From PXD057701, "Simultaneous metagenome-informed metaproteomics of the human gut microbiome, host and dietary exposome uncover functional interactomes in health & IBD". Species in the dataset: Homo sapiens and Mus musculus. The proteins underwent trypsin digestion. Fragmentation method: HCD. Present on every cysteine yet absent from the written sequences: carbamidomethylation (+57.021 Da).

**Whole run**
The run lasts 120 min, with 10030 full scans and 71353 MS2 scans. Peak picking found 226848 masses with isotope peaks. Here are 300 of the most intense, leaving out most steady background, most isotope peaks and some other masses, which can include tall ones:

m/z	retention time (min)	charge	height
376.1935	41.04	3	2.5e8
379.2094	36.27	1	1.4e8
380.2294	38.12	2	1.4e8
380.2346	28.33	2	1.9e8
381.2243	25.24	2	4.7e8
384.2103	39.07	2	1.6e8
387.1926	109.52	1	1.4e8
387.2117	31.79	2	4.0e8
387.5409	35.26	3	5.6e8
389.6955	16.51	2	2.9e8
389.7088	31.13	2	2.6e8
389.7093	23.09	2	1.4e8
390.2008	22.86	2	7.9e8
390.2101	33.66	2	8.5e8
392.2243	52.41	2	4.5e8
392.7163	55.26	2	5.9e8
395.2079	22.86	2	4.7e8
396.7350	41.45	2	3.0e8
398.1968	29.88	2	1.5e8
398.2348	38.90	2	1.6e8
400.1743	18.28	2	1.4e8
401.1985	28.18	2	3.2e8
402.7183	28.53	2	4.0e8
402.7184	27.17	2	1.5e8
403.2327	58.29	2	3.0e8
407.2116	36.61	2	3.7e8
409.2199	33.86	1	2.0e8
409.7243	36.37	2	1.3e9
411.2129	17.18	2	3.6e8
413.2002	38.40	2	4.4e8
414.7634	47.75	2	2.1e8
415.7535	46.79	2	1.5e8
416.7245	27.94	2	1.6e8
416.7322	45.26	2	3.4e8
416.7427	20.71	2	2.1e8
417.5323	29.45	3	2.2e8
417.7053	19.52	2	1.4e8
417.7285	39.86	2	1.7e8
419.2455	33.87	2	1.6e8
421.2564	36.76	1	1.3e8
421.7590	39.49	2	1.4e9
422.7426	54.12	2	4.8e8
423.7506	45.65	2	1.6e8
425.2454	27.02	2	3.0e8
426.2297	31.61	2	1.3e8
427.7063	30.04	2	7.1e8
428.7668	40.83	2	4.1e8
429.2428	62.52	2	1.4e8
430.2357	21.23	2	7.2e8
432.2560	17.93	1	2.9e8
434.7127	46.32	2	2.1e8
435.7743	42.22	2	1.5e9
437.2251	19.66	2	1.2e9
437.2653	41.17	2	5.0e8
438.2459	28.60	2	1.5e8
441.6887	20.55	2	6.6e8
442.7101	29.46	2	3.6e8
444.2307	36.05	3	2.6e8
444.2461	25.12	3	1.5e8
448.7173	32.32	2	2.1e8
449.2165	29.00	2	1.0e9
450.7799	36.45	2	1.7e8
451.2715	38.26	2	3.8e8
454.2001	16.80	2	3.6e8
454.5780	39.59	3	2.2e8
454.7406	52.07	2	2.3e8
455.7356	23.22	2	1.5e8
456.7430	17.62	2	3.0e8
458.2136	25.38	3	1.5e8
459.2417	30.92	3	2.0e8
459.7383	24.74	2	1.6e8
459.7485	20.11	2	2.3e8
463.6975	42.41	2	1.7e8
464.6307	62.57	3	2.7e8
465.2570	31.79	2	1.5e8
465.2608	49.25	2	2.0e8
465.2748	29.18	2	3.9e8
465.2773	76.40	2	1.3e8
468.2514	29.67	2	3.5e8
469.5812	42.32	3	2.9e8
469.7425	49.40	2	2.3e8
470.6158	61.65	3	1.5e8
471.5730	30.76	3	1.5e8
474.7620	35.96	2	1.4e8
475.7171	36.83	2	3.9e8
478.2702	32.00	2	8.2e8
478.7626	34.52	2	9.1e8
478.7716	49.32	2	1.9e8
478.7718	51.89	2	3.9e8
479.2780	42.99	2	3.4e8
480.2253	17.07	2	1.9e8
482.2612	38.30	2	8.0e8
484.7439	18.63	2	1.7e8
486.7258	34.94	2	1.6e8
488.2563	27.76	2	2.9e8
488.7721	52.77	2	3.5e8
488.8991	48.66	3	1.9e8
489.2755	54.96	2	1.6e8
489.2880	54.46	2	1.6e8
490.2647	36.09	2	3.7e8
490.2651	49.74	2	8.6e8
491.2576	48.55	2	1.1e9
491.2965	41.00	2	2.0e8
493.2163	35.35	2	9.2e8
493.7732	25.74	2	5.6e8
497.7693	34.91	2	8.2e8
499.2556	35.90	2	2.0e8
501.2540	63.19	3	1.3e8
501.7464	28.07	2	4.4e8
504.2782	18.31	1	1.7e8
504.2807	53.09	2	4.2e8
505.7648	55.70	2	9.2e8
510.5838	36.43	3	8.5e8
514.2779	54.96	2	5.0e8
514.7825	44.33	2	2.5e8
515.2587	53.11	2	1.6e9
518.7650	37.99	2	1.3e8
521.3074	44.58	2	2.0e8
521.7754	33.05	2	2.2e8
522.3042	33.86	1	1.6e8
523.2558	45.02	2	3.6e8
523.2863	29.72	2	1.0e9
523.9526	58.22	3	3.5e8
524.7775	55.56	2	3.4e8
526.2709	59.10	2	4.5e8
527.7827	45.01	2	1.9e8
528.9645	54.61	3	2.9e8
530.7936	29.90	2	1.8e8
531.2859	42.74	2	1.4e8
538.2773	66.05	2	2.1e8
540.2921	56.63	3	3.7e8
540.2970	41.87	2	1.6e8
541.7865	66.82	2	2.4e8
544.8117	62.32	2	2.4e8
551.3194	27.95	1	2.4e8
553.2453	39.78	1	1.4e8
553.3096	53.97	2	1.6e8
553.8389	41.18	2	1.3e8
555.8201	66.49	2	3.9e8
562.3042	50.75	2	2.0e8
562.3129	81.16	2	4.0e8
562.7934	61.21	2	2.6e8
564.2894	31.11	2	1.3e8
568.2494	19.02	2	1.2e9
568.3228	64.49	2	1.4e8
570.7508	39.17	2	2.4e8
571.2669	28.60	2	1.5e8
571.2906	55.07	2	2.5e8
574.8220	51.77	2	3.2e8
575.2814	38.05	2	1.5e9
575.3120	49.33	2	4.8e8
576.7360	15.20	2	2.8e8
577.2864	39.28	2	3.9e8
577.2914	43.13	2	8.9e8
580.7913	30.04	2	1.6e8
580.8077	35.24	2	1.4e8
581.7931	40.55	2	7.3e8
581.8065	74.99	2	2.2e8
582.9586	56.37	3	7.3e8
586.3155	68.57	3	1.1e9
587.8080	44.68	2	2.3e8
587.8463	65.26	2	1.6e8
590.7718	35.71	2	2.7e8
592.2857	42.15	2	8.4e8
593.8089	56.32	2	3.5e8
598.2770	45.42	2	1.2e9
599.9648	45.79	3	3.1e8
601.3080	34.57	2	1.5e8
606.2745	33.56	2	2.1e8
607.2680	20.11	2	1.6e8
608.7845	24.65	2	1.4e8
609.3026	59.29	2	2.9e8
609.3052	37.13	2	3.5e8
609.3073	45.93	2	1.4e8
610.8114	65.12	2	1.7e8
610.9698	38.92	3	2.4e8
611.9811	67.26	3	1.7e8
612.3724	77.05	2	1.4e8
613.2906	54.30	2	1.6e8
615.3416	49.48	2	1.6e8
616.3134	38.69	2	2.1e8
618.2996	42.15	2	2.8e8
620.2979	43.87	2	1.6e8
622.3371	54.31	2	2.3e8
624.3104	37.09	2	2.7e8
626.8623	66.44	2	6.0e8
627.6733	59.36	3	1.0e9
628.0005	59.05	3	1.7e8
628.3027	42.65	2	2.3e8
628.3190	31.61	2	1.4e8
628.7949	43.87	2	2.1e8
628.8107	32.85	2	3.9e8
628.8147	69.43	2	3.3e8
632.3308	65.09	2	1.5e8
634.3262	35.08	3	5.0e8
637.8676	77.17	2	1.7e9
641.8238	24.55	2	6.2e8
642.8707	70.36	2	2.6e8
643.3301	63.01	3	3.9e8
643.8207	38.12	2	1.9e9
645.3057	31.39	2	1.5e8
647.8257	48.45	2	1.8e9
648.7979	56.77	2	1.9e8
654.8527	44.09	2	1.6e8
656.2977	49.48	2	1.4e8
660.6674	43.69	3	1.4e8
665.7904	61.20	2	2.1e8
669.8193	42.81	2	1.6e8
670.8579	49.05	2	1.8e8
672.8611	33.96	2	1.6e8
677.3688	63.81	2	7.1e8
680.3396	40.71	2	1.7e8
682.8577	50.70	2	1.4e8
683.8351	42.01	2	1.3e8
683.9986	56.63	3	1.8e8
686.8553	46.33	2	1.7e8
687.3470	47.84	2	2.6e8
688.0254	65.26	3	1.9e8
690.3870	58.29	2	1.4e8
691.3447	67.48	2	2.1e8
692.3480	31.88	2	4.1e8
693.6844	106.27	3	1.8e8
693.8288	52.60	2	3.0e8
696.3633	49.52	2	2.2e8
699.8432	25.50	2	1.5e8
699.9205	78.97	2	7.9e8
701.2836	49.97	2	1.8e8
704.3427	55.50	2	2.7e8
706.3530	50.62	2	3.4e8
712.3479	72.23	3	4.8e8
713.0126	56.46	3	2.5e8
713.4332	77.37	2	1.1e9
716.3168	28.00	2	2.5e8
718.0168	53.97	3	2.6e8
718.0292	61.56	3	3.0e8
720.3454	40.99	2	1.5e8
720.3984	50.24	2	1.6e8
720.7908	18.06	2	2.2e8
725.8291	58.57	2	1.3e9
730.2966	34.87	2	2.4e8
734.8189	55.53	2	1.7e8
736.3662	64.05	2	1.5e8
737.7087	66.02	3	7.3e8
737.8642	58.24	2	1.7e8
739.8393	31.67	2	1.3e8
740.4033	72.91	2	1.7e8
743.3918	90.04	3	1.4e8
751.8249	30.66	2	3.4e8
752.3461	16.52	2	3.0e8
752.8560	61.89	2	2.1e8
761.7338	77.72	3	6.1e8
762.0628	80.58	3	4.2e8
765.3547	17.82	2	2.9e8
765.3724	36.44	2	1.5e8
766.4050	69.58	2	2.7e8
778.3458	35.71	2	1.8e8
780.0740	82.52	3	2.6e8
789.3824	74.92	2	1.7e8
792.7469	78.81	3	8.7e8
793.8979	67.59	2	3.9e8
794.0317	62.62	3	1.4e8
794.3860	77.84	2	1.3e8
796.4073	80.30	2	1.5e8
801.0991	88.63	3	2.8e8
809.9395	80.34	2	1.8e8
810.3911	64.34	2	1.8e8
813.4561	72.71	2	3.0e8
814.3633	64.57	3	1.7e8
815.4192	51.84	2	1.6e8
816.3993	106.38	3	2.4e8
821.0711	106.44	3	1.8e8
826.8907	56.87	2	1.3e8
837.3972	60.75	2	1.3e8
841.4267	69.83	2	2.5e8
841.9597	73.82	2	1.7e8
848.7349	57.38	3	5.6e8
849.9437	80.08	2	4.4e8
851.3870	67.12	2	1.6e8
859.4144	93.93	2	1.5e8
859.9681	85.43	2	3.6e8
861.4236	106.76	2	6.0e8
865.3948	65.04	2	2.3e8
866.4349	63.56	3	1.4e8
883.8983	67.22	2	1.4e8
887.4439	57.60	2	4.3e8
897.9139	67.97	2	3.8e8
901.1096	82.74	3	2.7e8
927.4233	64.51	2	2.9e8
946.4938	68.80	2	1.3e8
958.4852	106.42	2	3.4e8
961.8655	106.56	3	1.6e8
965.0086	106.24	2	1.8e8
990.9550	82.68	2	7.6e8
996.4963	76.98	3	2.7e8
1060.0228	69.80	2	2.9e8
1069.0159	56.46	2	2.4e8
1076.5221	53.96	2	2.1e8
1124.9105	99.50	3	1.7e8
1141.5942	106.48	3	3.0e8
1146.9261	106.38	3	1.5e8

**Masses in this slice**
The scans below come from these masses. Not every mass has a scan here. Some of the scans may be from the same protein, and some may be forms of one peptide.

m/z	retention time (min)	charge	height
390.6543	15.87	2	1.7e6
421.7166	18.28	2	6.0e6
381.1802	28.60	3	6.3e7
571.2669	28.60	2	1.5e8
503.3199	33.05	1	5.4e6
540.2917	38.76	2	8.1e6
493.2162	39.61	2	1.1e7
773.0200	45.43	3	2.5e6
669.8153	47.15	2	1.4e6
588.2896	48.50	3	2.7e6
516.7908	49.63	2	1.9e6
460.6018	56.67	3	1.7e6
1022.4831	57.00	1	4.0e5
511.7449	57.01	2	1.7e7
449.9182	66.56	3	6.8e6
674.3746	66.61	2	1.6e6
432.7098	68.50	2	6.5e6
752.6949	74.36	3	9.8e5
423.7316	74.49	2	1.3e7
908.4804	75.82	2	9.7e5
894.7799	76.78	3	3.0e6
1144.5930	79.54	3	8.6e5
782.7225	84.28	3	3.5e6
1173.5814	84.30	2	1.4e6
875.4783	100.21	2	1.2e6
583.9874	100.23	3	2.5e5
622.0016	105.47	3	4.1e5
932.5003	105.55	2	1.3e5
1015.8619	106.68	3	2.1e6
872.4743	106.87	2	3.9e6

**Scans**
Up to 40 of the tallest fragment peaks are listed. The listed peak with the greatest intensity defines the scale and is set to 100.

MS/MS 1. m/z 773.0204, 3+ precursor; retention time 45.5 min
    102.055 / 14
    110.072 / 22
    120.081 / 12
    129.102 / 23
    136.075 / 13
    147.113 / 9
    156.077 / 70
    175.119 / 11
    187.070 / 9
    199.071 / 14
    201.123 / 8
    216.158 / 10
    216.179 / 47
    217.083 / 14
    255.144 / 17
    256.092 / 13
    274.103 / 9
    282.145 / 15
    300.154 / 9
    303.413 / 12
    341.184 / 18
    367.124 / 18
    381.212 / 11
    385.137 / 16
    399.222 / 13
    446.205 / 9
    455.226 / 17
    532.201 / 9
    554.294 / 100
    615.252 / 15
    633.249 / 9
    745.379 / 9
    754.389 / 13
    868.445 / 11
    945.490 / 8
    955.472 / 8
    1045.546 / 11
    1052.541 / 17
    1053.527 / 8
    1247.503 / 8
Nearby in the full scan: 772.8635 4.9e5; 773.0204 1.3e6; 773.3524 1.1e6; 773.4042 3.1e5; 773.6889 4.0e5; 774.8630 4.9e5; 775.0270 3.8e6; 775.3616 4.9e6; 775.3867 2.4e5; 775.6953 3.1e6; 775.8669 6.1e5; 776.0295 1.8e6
Best match: EGSEFTCPDKNPSNSIPTTVH (fairly high)
From: Phospholipase B1, membrane-associated (Plb1, Q3TTY0, Mus musculus)
What each peak is:
a1: 102.055
imm(H): 110.072
imm(F): 120.081
y1: 156.077
b2: 187.070
internal SE-H2O: 199.071
internal SI: 201.123
internal SE: 217.083
y2: 255.144
b3-H2O: 256.092
b3: 274.103
internal PTT-H2O: 282.145
internal PTT: 300.154
b4-H2O: 385.137
internal SIPT: 399.222
internal PDKN: 455.226
b5-H2O: 532.201
y5: 554.294
b11²⁺: 633.249
y14-NH3²⁺: 745.379
y8: 868.445
y9: 955.472
y10: 1052.541
b11-H2O: 1247.503

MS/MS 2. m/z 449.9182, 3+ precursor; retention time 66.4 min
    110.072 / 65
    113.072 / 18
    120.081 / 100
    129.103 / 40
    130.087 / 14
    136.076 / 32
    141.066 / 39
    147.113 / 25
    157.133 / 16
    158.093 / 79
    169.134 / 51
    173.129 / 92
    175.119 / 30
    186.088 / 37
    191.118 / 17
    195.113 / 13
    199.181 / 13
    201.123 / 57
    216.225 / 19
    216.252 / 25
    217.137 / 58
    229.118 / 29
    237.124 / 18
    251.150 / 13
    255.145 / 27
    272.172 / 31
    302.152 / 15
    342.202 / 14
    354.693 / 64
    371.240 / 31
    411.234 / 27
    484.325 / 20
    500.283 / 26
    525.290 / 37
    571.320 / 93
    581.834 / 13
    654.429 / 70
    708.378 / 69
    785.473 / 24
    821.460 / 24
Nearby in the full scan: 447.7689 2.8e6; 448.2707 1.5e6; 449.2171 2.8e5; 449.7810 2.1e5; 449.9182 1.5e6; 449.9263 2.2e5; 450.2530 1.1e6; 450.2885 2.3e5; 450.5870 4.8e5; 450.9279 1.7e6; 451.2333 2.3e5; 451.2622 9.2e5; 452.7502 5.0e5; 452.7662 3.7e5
Best match: NALDILHAEVPR (high)
From: Phospholipase B1, membrane-associated (Plb1, Q3TTY0, Mus musculus)
What each peak is:
imm(H): 110.072
a2: 158.093
y1: 175.119
b2: 186.088
internal LD-CO: 201.123
internal LD: 229.118
internal LH: 251.150
y2-NH3: 255.145
y2: 272.172
internal LDI: 342.202
y6²⁺: 354.693
y3: 371.240
y7²⁺: 411.234
y4: 500.283
y9²⁺: 525.290
y5: 571.320
y10²⁺: 581.834
y6: 708.378
y7: 821.460

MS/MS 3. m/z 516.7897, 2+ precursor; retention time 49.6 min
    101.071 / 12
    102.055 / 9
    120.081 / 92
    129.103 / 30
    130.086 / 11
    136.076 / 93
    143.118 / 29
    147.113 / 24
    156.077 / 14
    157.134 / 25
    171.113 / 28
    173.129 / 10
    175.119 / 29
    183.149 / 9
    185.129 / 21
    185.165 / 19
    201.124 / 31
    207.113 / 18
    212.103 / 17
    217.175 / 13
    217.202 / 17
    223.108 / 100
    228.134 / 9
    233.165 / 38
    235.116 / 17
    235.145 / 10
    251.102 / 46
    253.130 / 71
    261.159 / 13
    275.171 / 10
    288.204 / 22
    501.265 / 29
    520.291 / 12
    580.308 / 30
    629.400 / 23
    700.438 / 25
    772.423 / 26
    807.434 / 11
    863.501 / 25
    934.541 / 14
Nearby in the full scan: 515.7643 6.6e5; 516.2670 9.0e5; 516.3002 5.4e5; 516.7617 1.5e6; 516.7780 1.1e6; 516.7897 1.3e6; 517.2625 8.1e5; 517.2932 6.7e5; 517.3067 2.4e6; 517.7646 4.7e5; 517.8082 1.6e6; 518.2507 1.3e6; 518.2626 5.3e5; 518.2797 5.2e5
Best match: unidentified

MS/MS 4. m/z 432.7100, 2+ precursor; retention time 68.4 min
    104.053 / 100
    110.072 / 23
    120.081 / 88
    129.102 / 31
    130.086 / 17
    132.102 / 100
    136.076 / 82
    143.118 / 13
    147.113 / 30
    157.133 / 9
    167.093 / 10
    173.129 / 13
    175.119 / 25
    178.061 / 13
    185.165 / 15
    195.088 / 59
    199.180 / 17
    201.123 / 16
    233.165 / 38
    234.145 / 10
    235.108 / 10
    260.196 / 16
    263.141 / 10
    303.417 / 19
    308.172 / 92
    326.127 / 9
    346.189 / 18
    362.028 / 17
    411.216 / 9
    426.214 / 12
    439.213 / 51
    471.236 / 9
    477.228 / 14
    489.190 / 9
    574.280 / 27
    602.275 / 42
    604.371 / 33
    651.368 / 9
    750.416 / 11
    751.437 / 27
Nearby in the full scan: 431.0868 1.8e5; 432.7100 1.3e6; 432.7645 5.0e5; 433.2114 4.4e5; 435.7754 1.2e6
Best match: GHLMYML (fairly high)
From: a variant or close relative of Alpha-defensin 24 (Defa24, Q5G865, Mus musculus)
What each peak is:
imm(M): 104.053
imm(H): 110.072
y1: 132.102
imm(Y): 136.076
a2: 167.093
b2: 195.088
y2: 263.141
b3: 308.172
a4: 411.216
b4: 439.213
a5: 574.280
b5: 602.275

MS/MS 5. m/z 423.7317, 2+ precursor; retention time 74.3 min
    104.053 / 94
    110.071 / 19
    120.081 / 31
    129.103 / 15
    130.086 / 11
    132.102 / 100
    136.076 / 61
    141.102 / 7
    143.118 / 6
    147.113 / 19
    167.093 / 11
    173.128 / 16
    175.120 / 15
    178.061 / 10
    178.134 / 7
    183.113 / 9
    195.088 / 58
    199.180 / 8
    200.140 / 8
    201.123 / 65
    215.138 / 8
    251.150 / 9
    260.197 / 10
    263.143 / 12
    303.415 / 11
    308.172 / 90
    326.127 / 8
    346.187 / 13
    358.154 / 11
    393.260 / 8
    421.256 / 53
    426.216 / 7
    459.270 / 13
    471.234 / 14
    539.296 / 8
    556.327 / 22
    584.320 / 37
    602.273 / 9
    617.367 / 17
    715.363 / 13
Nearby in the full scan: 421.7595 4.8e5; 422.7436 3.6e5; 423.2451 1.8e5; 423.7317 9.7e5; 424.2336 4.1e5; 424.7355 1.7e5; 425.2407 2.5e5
Best match: GHLLYML (fairly high)
From: Alpha-defensin 24 (Defa24, Q5G865, Mus musculus) (or a close relative)
What each peak is:
imm(M): 104.053
imm(H): 110.071
y1: 132.102
imm(Y): 136.076
a2: 167.093
b2: 195.088
internal HL: 251.150
y2: 263.143
b3: 308.172
a4: 393.260
b4: 421.256
y4: 539.296
a5: 556.327
b5: 584.320
b6: 715.363

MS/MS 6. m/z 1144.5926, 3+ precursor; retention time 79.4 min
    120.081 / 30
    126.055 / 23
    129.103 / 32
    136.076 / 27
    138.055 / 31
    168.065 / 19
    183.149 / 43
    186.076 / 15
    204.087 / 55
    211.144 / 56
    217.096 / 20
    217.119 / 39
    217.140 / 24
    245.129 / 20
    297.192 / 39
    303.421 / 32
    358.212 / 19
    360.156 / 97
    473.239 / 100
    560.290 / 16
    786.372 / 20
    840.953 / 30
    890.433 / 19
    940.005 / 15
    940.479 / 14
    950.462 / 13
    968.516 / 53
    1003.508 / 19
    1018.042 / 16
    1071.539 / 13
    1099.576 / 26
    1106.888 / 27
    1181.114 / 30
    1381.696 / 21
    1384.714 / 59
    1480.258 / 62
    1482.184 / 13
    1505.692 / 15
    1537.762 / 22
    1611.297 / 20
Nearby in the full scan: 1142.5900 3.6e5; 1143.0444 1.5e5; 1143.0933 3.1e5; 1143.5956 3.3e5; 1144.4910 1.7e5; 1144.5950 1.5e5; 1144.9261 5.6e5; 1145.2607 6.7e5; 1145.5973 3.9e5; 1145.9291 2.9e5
Best match: no peptide assigned

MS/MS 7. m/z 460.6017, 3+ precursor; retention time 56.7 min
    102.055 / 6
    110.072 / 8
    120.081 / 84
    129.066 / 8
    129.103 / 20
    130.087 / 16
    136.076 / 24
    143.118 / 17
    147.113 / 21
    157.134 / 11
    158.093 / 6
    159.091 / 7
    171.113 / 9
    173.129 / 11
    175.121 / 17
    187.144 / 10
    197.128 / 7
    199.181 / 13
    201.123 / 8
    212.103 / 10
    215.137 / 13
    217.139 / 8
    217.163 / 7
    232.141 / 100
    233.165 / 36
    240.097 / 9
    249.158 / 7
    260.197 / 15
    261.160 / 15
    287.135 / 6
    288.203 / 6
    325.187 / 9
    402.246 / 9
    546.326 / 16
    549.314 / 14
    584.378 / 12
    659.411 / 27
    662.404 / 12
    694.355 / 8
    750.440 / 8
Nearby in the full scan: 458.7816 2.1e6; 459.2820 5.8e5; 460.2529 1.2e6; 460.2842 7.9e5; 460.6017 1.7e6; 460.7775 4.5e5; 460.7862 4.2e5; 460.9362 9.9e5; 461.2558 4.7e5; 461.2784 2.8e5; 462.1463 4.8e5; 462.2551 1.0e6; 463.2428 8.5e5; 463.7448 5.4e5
Best match: LETHTTLPNILK (fairly high)
From: Phospholipase B1, membrane-associated (Plb1, Q3TTY0, Mus musculus)
What each peak is:
imm(E): 102.055
imm(H): 110.072
y1-H2O: 129.103
y1-NH3: 130.087
y1: 147.113
y3²⁺: 187.144
a2: 215.137
y2: 260.197
y5: 584.378

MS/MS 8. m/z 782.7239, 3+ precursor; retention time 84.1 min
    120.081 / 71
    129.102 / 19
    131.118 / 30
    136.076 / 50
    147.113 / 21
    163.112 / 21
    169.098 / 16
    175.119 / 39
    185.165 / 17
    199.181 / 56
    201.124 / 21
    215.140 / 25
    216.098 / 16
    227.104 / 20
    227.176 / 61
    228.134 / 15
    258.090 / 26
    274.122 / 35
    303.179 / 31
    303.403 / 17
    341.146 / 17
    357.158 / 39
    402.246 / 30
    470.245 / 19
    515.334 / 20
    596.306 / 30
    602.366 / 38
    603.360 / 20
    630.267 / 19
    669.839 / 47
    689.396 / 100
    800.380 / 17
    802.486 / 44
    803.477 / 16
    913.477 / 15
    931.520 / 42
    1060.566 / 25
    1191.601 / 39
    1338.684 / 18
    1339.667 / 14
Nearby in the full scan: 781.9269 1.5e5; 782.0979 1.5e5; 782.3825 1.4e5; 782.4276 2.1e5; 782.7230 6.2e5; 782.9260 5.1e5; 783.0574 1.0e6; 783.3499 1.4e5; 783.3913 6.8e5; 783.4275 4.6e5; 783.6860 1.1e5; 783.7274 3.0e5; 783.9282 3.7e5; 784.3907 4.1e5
Best match: LCPCVLGLGDNSEELSSLVQR (high)
From: Phospholipase B1, membrane-associated (Plb1, Q3TTY0, Mus musculus)
What each peak is:
y1: 175.119
internal GLG: 228.134
b2: 274.122
y2: 303.179
internal PCV: 357.158
y3: 402.246
internal PCVL: 470.245
y4: 515.334
y5: 602.366
b5: 630.267
y6: 689.396
b7: 800.380
y7: 802.486
b8: 913.477
y8: 931.520
y9: 1060.566

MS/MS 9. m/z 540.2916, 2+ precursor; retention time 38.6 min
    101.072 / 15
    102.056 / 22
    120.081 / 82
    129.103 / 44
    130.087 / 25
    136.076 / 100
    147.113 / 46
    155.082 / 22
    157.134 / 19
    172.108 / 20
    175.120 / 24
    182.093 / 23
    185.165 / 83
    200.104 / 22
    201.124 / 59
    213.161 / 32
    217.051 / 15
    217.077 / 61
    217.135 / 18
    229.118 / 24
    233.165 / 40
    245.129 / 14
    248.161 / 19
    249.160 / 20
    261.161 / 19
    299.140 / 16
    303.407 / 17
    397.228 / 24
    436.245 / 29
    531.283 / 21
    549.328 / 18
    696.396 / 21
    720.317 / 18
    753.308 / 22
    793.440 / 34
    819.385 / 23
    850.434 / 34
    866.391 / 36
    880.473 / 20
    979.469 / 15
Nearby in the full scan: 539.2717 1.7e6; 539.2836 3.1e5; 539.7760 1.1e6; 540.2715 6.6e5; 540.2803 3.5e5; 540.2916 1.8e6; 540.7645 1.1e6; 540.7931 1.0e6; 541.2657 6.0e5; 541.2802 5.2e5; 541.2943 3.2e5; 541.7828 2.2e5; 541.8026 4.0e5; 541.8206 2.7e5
Best match: QASPFLSTTK (high)
From: Phospholipase B1, membrane-associated (Plb1, Q3TTY0, Mus musculus)
What each peak is:
a1: 101.072
imm(F): 120.081
y1-H2O: 129.103
y1-NH3: 130.087
y1: 147.113
a2: 172.108
b2-H2O: 182.093
b2: 200.104
y2: 248.161
y7²⁺: 397.228
y4: 436.245
precursor-H2O²⁺: 531.283
y5: 549.328
y6: 696.396
y7: 793.440
y8: 880.473

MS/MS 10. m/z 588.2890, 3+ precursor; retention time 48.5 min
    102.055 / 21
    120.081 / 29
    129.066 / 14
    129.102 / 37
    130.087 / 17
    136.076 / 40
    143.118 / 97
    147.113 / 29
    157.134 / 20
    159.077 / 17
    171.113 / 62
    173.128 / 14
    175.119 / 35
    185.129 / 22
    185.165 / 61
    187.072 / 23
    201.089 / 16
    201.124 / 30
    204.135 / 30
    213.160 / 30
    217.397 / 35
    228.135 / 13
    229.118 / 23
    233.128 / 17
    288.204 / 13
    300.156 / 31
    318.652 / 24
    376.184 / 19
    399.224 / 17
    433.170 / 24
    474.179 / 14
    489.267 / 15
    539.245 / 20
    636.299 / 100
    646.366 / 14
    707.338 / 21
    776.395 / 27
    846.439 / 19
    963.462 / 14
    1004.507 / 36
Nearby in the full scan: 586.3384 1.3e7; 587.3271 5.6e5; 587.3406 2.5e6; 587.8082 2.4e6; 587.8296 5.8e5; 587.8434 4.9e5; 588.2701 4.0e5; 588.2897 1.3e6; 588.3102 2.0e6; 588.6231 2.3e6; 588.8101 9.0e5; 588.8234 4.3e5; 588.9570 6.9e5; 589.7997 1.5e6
Best match: ASFVDEHTVCGVAKGGK isolated at M+1 (low); else ALDVSASDEEM(ox)ARPKK (very low)
From: Thioredoxin reductase 2, mitochondrial (TXNRD2, Q9NNW7, Homo sapiens), if the peptide is right
What each peak is (first sequence):
imm(E): 102.055
imm(F): 120.081
y1-H2O: 129.102
y1-NH3: 130.087
y1: 147.113
b2: 159.077
y2: 204.135
y8: 776.395

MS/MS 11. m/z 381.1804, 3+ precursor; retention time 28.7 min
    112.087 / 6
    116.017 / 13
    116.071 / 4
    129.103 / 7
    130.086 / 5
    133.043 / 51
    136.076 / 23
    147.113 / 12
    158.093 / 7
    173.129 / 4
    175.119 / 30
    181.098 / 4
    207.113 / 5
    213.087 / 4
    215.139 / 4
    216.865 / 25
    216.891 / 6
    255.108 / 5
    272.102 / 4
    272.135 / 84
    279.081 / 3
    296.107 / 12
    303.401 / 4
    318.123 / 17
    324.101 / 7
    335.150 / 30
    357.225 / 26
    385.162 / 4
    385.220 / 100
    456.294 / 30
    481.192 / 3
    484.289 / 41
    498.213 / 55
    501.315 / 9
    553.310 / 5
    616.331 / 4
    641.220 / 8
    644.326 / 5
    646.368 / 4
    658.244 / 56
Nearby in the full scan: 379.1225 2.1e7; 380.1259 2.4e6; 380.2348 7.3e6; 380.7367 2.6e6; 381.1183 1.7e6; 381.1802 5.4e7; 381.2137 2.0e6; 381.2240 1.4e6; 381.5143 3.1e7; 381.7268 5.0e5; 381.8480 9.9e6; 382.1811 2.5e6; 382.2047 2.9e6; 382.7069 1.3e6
Best match: RDLVCYCR (high)
From: Alpha-defensin 24 (Defa24, Q5G865, Mus musculus) (or a close relative)
What each peak is:
imm(R-NH3): 112.087
imm(C(cam)): 133.043
imm(Y): 136.076
y1-NH3: 158.093
y1: 175.119
b2-NH3: 255.108
b2: 272.135
internal CY-CO: 296.107
y2-NH3: 318.123
internal CY: 324.101
y2: 335.150
a3: 357.225
b3: 385.220
a4: 456.294
b4: 484.289
y3: 498.213
y4-NH3: 641.220
y4: 658.244

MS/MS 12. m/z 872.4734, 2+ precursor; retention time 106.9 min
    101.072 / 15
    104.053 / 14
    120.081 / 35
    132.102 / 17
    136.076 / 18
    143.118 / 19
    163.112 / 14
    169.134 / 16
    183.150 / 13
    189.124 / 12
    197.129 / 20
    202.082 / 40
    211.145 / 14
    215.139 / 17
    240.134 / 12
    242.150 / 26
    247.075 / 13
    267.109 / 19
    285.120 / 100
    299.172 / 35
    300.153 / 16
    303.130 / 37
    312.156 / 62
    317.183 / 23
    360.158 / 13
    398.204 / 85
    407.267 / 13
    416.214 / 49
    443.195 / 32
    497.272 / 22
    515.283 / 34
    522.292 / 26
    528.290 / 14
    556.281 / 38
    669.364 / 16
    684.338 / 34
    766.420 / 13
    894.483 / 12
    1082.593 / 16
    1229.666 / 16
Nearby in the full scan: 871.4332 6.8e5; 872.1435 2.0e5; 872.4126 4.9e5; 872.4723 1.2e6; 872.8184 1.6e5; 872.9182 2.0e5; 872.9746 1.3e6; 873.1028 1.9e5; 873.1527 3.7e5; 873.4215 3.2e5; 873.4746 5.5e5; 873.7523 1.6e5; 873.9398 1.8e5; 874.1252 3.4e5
Best match: NSTIVFPLPVDMLQGI (high)
From: Stomatin (Stom, P54116, Mus musculus)
What each peak is:
imm(Q): 101.072
imm(M): 104.053
imm(F): 120.081
y1: 132.102
internal PV-CO: 169.134
internal PL-CO: 183.150
y2: 189.124
internal PV: 197.129
b2: 202.082
internal PL: 211.145
internal TI: 215.139
internal LQ: 242.150
internal DM: 247.075
b3-H2O: 285.120
y3-H2O: 299.172
y3-NH3: 300.153
b3: 303.130
internal PVD: 312.156
y3: 317.183
internal DML: 360.158
b4-H2O: 398.204
internal PLPV: 407.267
b4: 416.214
internal PVDM: 443.195
b5-H2O: 497.272
b5: 515.283
internal PLPVD: 522.292
internal PVDML: 556.281
internal PVDMLQ: 684.338
y10: 1082.593
y11: 1229.666

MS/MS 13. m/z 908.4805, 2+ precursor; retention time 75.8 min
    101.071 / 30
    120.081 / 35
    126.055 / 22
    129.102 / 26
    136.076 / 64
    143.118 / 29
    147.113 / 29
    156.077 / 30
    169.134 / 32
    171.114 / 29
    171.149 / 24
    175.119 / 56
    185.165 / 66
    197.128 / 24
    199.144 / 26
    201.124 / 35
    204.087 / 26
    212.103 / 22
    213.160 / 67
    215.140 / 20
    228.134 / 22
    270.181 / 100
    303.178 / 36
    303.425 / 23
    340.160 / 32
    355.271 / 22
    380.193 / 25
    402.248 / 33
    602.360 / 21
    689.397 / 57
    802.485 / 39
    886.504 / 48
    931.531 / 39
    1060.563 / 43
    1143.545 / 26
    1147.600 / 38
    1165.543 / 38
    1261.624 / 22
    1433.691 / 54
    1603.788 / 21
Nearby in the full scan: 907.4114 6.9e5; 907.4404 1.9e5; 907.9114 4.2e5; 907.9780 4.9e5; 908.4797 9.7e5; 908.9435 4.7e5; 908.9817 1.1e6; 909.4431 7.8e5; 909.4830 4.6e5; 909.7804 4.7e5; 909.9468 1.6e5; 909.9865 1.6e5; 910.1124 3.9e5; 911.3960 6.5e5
Relative to scan 8, the neutral mass is about 530.20 Da lighter. Recurring here: that scan's y1, y2, y3, y5, y6, y7, y8 and y9. Shifted by that mass: scan 8's b7 to 270.181 (b3 here).
Best match: VLGLGDNSEELSSLVQR (high)
From: Phospholipase B1, membrane-associated (Plb1, Q3TTY0, Mus musculus)
What each peak is:
imm(Q): 101.071
internal LG-CO: 143.118
internal LG: 171.114
y1: 175.119
a2: 185.165
internal LS: 201.124
b2: 213.160
internal VQ: 228.134
b3: 270.181
y2: 303.178
y3: 402.248
y5: 602.360
y6: 689.397
y7: 802.485
y8: 931.531
y9: 1060.563
y10: 1147.600
y11: 1261.624
y13: 1433.691
y15: 1603.788

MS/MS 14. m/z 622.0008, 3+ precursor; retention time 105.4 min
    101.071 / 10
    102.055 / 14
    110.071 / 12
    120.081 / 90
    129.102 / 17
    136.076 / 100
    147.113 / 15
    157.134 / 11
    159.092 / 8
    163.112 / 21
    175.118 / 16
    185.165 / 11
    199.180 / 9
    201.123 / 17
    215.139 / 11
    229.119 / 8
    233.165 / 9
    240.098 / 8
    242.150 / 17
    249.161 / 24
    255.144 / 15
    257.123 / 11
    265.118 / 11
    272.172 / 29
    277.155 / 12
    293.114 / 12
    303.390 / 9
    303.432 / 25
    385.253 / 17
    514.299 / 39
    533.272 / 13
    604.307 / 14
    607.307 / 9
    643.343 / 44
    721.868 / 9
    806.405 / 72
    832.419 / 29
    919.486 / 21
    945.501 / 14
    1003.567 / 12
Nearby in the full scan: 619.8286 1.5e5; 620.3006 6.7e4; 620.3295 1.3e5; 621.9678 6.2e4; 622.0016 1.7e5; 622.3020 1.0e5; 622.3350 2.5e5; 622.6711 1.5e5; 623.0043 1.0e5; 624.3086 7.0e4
Best match: YIQQALDILYEELPR (high)
From: Phospholipase B1, membrane-associated (Plb1, Q3TTY0, Mus musculus)
What each peak is:
imm(Q): 101.071
imm(E): 102.055
imm(Y): 136.076
y1: 175.118
internal LD-CO: 201.123
internal LD: 229.119
internal IQ: 242.150
a2: 249.161
y2-NH3: 255.144
internal QQ: 257.123
internal YE-CO: 265.118
y2: 272.172
b2: 277.155
internal YE: 293.114
y3: 385.253
y4: 514.299
b4: 533.272
b5: 604.307
y5: 643.343
y6: 806.405
b7: 832.419
y7: 919.486
b8: 945.501

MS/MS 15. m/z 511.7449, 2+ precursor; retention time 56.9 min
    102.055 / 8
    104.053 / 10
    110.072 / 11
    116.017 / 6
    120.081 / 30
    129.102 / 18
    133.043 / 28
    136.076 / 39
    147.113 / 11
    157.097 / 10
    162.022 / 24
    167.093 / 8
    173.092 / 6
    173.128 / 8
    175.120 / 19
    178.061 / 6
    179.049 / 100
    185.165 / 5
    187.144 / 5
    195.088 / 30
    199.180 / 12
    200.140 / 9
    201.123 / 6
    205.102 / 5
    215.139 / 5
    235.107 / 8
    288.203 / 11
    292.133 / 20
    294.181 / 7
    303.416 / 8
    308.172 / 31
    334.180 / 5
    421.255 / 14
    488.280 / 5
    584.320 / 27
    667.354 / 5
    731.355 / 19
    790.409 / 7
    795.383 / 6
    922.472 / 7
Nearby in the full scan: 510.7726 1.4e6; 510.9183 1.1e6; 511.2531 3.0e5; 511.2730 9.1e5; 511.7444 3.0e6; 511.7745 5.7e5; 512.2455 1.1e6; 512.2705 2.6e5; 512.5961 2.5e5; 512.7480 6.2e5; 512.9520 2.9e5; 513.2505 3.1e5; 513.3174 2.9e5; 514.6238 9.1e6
Compared with scan 5, the neutral mass is about 176.03 Da heavier. The peaks in common include scan 5's b2, b3, b4 and b5.
Best match: GHLLYM(ox)LC (high)
From: Alpha-defensin 24 (Defa24, Q5G865, Mus musculus) (or a close relative)
What each peak is:
imm(M): 104.053
imm(H): 110.072
imm(C(cam)): 133.043
imm(Y): 136.076
a2: 167.093
y1: 179.049
b2: 195.088
y2: 292.133
b3: 308.172
b4: 421.255
b5: 584.320
b6-CH4SO: 667.354
b6: 731.355

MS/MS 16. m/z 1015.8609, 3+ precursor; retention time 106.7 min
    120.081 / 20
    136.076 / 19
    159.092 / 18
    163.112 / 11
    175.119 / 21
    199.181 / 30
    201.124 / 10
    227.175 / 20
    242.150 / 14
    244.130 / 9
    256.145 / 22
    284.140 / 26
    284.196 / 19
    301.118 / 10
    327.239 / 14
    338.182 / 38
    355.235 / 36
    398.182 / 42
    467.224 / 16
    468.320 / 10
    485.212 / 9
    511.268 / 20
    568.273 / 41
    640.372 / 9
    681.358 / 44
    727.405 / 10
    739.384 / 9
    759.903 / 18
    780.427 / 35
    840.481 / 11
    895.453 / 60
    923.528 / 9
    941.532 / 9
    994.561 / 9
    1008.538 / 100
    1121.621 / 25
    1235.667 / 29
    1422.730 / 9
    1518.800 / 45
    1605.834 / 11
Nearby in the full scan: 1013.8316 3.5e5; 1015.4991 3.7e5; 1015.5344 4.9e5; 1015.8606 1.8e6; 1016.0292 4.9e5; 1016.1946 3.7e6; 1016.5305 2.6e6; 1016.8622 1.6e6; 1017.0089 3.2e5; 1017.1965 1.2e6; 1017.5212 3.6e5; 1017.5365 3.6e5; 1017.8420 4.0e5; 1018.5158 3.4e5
Best match: IIGALGDSLTAGN(deam)GAGASPWNILDVLTEYR (medium); else IIGALGDSLTAGNGAGASPWNILDVLTEYR isolated at M+1 (very low)
From: Phospholipase B1, membrane-associated (Plb1, Q3TTY0, Mus musculus)
What each peak is (first sequence):
imm(Y): 136.076
imm(W): 159.092
y1: 175.119
a2: 199.181
internal SL: 201.124
b2: 227.175
internal IGA: 242.150
internal PW-CO: 256.145
internal PW: 284.140
b3: 284.196
a4: 327.239
y2: 338.182
b4: 355.235
internal PWN: 398.182
y3: 467.224
b5: 468.320
internal SPWN: 485.212
internal PWNI: 511.268
y4: 568.273
b7: 640.372
y5: 681.358
b8: 727.405
internal PWNILD: 739.384
y12²⁺: 759.903
y6: 780.427
b9: 840.481
y7: 895.453
b10-H2O: 923.528
b10: 941.532
b11-H2O: 994.561
y8: 1008.538
y9: 1121.621
y10: 1235.667
b17-H2O: 1422.730
y12: 1518.800
y13: 1605.834

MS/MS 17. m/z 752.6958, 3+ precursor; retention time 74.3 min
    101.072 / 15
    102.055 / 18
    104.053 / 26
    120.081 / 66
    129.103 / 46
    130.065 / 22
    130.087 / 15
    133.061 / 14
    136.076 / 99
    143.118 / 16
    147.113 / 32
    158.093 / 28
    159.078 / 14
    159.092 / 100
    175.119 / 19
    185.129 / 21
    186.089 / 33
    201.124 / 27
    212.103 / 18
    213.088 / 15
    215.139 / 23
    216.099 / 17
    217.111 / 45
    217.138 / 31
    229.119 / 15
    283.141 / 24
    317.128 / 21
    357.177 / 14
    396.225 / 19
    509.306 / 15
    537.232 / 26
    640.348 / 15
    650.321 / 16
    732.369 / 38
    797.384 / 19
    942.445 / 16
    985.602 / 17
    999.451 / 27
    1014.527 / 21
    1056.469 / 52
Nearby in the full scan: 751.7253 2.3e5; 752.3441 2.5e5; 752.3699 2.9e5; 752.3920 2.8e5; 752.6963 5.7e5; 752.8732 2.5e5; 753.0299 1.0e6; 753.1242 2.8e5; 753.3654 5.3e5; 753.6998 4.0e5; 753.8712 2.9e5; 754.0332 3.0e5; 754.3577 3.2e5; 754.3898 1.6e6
Best match: YPTKPAIENWGSDFLCTEK (fairly high)
From: Phospholipase B1, membrane-associated (Plb1, Q3TTY0, Mus musculus)
What each peak is:
imm(E): 102.055
imm(F): 120.081
y1-H2O: 129.103
y1-NH3: 130.087
imm(Y): 136.076
y1: 147.113
imm(W): 159.092
internal AI: 185.129
internal IEN: 357.177
y4: 537.232
b6-H2O: 640.348
y5: 650.321
y6: 797.384
y8: 999.451
b9: 1014.527
y9: 1056.469

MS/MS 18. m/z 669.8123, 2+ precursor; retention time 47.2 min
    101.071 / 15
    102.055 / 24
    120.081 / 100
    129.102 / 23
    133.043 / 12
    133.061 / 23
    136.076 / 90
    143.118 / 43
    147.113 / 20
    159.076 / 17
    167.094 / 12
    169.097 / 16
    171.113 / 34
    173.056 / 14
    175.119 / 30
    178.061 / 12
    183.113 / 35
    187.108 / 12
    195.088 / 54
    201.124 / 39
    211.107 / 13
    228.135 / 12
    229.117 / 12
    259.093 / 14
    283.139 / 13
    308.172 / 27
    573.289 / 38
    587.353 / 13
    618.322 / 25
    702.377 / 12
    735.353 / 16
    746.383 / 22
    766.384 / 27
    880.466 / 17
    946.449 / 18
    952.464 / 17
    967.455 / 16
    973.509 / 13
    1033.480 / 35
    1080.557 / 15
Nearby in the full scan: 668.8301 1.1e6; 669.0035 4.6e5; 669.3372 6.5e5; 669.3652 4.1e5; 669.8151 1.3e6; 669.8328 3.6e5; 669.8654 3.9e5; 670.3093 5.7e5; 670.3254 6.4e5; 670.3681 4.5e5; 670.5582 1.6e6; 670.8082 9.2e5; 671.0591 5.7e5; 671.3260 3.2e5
Best match: GHLLYM(ox)LCCR (fairly high)
From: Alpha-defensin 24 (Defa24, Q5G865, Mus musculus) (or a close relative)
What each peak is:
imm(C(cam)): 133.043
imm(Y): 136.076
a2: 167.094
y1: 175.119
b2: 195.088
b3: 308.172
y7-CH4SO: 967.455

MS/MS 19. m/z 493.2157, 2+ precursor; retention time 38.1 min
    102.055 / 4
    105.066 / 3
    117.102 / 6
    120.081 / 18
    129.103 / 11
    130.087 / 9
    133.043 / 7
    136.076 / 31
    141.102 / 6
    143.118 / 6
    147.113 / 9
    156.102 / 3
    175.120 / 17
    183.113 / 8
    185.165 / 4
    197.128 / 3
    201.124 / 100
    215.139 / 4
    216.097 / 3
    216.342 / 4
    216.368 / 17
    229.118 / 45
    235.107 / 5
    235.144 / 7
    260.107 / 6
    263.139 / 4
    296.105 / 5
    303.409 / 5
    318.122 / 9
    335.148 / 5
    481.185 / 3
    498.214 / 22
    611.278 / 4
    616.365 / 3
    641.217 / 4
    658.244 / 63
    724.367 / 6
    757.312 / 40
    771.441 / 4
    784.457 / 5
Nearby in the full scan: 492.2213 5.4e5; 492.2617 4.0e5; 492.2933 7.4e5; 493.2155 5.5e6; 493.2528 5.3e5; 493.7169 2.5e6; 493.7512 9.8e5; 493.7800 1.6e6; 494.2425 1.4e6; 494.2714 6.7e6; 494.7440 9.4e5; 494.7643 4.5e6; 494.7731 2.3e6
Against scan 11, the neutral mass is about 156.10 Da lighter. Recurring here: scan 11's y1, y2, y3 and y4. Shifted by that mass: that scan's b3 to 229.118 (b2 here).
Best match: DLVCYCR (high)
From: Alpha-defensin 24 (Defa24, Q5G865, Mus musculus) (or a close relative)
What each peak is:
imm(C(cam)): 133.043
imm(Y): 136.076
y1: 175.120
a2: 201.124
b2: 229.118
internal VC: 260.107
y2-NH3: 318.122
y2: 335.148
y3-NH3: 481.185
y3: 498.214
y4-NH3: 641.217
y4: 658.244
y5: 757.312

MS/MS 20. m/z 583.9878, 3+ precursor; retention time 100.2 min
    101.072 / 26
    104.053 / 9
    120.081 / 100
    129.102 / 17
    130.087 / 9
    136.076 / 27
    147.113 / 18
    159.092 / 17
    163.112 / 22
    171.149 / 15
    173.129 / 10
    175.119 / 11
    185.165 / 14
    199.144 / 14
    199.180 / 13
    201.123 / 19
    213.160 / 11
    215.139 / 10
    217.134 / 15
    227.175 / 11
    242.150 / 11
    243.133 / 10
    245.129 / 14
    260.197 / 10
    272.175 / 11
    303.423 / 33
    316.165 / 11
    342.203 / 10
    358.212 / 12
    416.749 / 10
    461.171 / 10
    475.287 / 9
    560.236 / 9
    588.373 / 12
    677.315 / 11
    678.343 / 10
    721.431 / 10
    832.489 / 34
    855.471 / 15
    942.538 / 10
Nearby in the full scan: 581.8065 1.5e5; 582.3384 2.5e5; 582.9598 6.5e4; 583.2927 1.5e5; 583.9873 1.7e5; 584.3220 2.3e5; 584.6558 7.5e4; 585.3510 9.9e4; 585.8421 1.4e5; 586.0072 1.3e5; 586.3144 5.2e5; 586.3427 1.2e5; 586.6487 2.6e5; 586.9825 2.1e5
Best match: EDFSVVLQPFLLNTK (fairly high)
From: Phospholipase B1, membrane-associated (Plb1, Q3TTY0, Mus musculus)
What each peak is:
imm(Q): 101.072
imm(F): 120.081
y1-H2O: 129.102
y1-NH3: 130.087
y1: 147.113
internal PFL: 358.212
y7²⁺: 416.749
b4-H2O: 461.171
y4: 475.287
b5-H2O: 560.236
y5: 588.373
b6: 677.315
y7: 832.489
y8-H2O: 942.538

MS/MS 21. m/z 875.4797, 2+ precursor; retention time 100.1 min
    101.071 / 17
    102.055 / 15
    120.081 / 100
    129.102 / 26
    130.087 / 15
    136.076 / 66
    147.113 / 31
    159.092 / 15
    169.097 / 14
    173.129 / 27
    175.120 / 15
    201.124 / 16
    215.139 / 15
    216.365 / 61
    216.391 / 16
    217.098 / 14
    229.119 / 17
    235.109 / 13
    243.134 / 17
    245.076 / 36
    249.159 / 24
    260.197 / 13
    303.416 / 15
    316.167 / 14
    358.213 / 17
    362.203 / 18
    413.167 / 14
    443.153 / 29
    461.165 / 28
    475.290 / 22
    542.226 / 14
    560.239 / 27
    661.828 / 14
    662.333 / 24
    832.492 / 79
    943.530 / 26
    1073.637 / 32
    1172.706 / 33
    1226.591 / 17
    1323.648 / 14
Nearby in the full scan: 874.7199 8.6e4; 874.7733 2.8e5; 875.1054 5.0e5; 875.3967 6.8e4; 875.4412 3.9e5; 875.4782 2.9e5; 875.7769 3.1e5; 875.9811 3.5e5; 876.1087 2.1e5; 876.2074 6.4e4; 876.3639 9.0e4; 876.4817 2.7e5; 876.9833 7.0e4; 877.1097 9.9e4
The same neutral mass as scan 20, in a different charge state and at about the same time. Shared peaks include that scan's y1, y4 and y7.
Best match: EDFSVVLQPFLLNTK (high)
From: Phospholipase B1, membrane-associated (Plb1, Q3TTY0, Mus musculus)
What each peak is:
imm(Q): 101.071
a1: 102.055
imm(F): 120.081
y1-H2O: 129.102
y1-NH3: 130.087
y1: 147.113
internal FS-H2O: 217.098
internal FS: 235.109
b2: 245.076
internal PFL: 358.213
y3: 362.203
b4-H2O: 461.165
y4: 475.290
b5-H2O: 560.239
y7: 832.492
y8-NH3: 943.530
y9: 1073.637
y10: 1172.706

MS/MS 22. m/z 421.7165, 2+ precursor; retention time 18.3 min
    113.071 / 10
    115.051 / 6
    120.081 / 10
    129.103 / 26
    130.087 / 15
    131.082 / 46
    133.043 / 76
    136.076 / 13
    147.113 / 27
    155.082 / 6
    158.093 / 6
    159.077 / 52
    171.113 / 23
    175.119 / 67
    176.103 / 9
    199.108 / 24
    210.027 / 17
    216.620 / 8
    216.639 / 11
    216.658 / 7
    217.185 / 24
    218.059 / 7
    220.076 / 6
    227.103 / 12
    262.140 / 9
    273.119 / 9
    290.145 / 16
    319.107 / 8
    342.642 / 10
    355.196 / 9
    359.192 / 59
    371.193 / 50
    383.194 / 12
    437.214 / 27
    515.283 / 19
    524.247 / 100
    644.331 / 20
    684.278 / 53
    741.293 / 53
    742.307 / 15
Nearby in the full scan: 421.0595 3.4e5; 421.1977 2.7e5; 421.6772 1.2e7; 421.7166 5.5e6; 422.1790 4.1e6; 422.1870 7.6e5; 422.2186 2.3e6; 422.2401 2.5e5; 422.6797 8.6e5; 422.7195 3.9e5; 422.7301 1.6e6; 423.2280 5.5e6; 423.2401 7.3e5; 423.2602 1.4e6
Best match: TPEGVPDK (high)
From: Phospholipase B1, membrane-associated (Plb1, Q3TTY0, Mus musculus)
What each peak is:
y1-H2O: 129.103
y1-NH3: 130.087
y1: 147.113
a2: 171.113
b2: 199.108
y2: 262.140
y3: 359.192
y7²⁺: 371.193
internal PEGV: 383.194
y5: 515.283
y6: 644.331

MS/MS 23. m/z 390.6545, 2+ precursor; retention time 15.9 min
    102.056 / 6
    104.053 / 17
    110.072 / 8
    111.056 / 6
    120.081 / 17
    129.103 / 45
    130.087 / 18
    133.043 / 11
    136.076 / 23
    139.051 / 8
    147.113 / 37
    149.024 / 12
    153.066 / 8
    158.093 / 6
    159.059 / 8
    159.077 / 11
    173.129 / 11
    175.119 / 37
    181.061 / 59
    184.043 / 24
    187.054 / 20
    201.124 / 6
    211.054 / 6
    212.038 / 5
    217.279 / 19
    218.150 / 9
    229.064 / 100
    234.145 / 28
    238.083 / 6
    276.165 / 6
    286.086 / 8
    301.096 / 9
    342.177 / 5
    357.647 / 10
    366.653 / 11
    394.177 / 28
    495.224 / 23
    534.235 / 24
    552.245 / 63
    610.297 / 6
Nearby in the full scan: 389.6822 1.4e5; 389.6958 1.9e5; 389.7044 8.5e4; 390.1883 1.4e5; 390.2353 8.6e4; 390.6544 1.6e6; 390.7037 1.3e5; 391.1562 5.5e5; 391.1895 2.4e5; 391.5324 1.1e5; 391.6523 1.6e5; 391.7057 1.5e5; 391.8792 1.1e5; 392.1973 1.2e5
Best match: MN(-nh3)GTCSK (medium)
From: Alpha-defensin 24 (Defa24, Q5G865, Mus musculus), if the peptide is right
What each peak is:
imm(M): 104.053
y1-H2O: 129.103
y1-NH3: 130.087
imm(C(cam)): 133.043
y1: 147.113
internal GT: 159.077
b2-H2O: 211.054
b2-NH3: 212.038
b2: 229.064
y2: 234.145
b3: 286.086
y3: 394.177
y4: 495.224
y5-H2O: 534.235
y5: 552.245

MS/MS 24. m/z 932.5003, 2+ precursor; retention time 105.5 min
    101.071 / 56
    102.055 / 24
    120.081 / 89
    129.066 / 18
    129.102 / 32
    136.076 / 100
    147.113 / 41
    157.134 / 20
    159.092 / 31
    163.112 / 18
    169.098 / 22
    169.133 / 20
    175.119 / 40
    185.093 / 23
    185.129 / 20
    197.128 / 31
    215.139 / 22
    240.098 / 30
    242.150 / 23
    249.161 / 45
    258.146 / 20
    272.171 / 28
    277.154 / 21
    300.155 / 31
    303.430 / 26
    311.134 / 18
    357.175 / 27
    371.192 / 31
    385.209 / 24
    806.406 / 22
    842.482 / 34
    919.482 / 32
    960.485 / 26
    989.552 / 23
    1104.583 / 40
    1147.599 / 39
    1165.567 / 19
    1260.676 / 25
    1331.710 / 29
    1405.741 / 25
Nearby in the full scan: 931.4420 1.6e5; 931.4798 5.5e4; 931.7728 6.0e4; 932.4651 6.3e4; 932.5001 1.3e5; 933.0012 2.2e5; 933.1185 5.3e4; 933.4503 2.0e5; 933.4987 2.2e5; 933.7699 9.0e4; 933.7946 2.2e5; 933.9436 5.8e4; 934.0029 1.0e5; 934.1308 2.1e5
Same neutral mass as scan 14, at another charge and at about the same time. Shared peaks include that scan's b2, y1, y2, y6 and y7.
Best match: YIQQALDILYEELPR (high)
From: Phospholipase B1, membrane-associated (Plb1, Q3TTY0, Mus musculus)
What each peak is:
imm(Q): 101.071
imm(E): 102.055
imm(Y): 136.076
y1: 175.119
a2: 249.161
y2: 272.171
b2: 277.154
internal ALD: 300.155
y6: 806.406
y7: 919.482
y9: 1147.599
y10: 1260.676
y11: 1331.710

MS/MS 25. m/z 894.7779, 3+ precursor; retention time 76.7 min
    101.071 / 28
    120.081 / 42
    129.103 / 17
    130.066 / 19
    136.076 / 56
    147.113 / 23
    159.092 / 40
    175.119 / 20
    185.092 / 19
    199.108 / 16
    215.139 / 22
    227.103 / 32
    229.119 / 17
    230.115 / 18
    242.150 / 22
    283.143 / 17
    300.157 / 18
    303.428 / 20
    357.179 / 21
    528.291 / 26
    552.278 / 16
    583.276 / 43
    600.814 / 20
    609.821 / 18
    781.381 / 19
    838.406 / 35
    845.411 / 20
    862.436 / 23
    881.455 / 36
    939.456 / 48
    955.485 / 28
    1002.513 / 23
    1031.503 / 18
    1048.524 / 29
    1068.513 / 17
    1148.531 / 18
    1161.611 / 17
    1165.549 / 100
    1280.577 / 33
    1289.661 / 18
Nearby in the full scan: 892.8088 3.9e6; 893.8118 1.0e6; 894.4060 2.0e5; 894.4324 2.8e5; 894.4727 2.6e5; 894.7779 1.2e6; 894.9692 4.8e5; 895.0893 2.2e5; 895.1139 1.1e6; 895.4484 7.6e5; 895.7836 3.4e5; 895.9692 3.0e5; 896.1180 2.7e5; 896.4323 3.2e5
Best match: QTPVHGLEWIGAIDPETGGTAYNQK (high)
From: Immunoglobulin heavy variable 1-15 (Ighv1-15, A0A0A6YXA5, Mus musculus)
What each peak is:
a1: 101.071
y1-H2O: 129.103
imm(Y): 136.076
y1: 147.113
imm(W): 159.092
internal TP: 199.108
internal PE: 227.103
internal ID: 229.119
b2: 230.115
internal IGA: 242.150
internal GLE: 300.157
internal GAID: 357.179
y4: 552.278
y11²⁺: 583.276
b11-H2O²⁺: 600.814
b11²⁺: 609.821
y7: 781.381
y8: 838.406
b8-NH3: 845.411
b8: 862.436
y9: 939.456
b9-NH3: 1031.503
b9: 1048.524
y10: 1068.513
y11-NH3: 1148.531
b10: 1161.611
y11: 1165.549
y12: 1280.577
b12: 1289.661

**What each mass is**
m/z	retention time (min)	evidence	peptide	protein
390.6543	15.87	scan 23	MN(-nh3)GTCSK (uncertain)	Defa24, if the peptide is right
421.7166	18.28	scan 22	TPEGVPDK	Plb1
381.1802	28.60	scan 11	RDLVCYCR	Defa24 (or a close relative)
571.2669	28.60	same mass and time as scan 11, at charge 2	RDLVCYCR	Defa24 (or a close relative)
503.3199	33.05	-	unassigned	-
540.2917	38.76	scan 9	QASPFLSTTK	Plb1
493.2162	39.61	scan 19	DLVCYCR	Defa24 (or a close relative)
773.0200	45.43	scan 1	EGSEFTCPDKNPSNSIPTTVH	Plb1
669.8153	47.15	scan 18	GHLLYM(ox)LCCR	Defa24 (or a close relative)
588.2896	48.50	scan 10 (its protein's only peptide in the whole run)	ASFVDEHTVCGVAKGGK isolated at M+1 (uncertain)	TXNRD2, if the peptide is right (rests on one peptide)
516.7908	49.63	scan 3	unassigned	-
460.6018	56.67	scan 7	LETHTTLPNILK	Plb1
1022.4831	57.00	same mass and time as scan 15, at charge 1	GHLLYM(ox)LC	Defa24 (or a close relative)
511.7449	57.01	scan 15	GHLLYM(ox)LC	Defa24 (or a close relative)
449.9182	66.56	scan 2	NALDILHAEVPR	Plb1
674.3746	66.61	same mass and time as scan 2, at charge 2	NALDILHAEVPR	Plb1
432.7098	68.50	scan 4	GHLMYML	a variant or close relative of Defa24
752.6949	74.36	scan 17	YPTKPAIENWGSDFLCTEK	Plb1
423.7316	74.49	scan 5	GHLLYML	Defa24 (or a close relative)
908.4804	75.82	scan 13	VLGLGDNSEELSSLVQR	Plb1
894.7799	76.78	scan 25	QTPVHGLEWIGAIDPETGGTAYNQK	Ighv1-15
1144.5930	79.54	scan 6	unassigned	-
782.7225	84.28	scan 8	LCPCVLGLGDNSEELSSLVQR	Plb1
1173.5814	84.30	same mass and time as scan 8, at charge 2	LCPCVLGLGDNSEELSSLVQR	Plb1
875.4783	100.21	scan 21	EDFSVVLQPFLLNTK	Plb1
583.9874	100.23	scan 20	EDFSVVLQPFLLNTK	Plb1
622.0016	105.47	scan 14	YIQQALDILYEELPR	Plb1
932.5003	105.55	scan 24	YIQQALDILYEELPR	Plb1
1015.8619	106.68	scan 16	IIGALGDSLTAGN(deam)GAGASPWNILDVLTEYR (uncertain)	Plb1
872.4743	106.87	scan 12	NSTIVFPLPVDMLQGI	Stom

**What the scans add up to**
- Scans 1, 2, 7, 8, 9, 13, 14, 16, 17, 20, 21, 22 and 24: 11 peptides of Phospholipase B1, membrane-associated (Plb1, Q3TTY0, Mus musculus). These scans cover residues 368-388, 397-426, 540-551, 584-604, 643-650, 700-709, 972-986, 1062-1080, 1139-1150 and 1235-1249 of its 1478 residues.
- Scans 4, 5, 11, 15, 18 and 19: 6 peptides of Alpha-defensin 24 (Defa24, Q5G865, Mus musculus) or of its close relatives. Scan 23 may belong here too.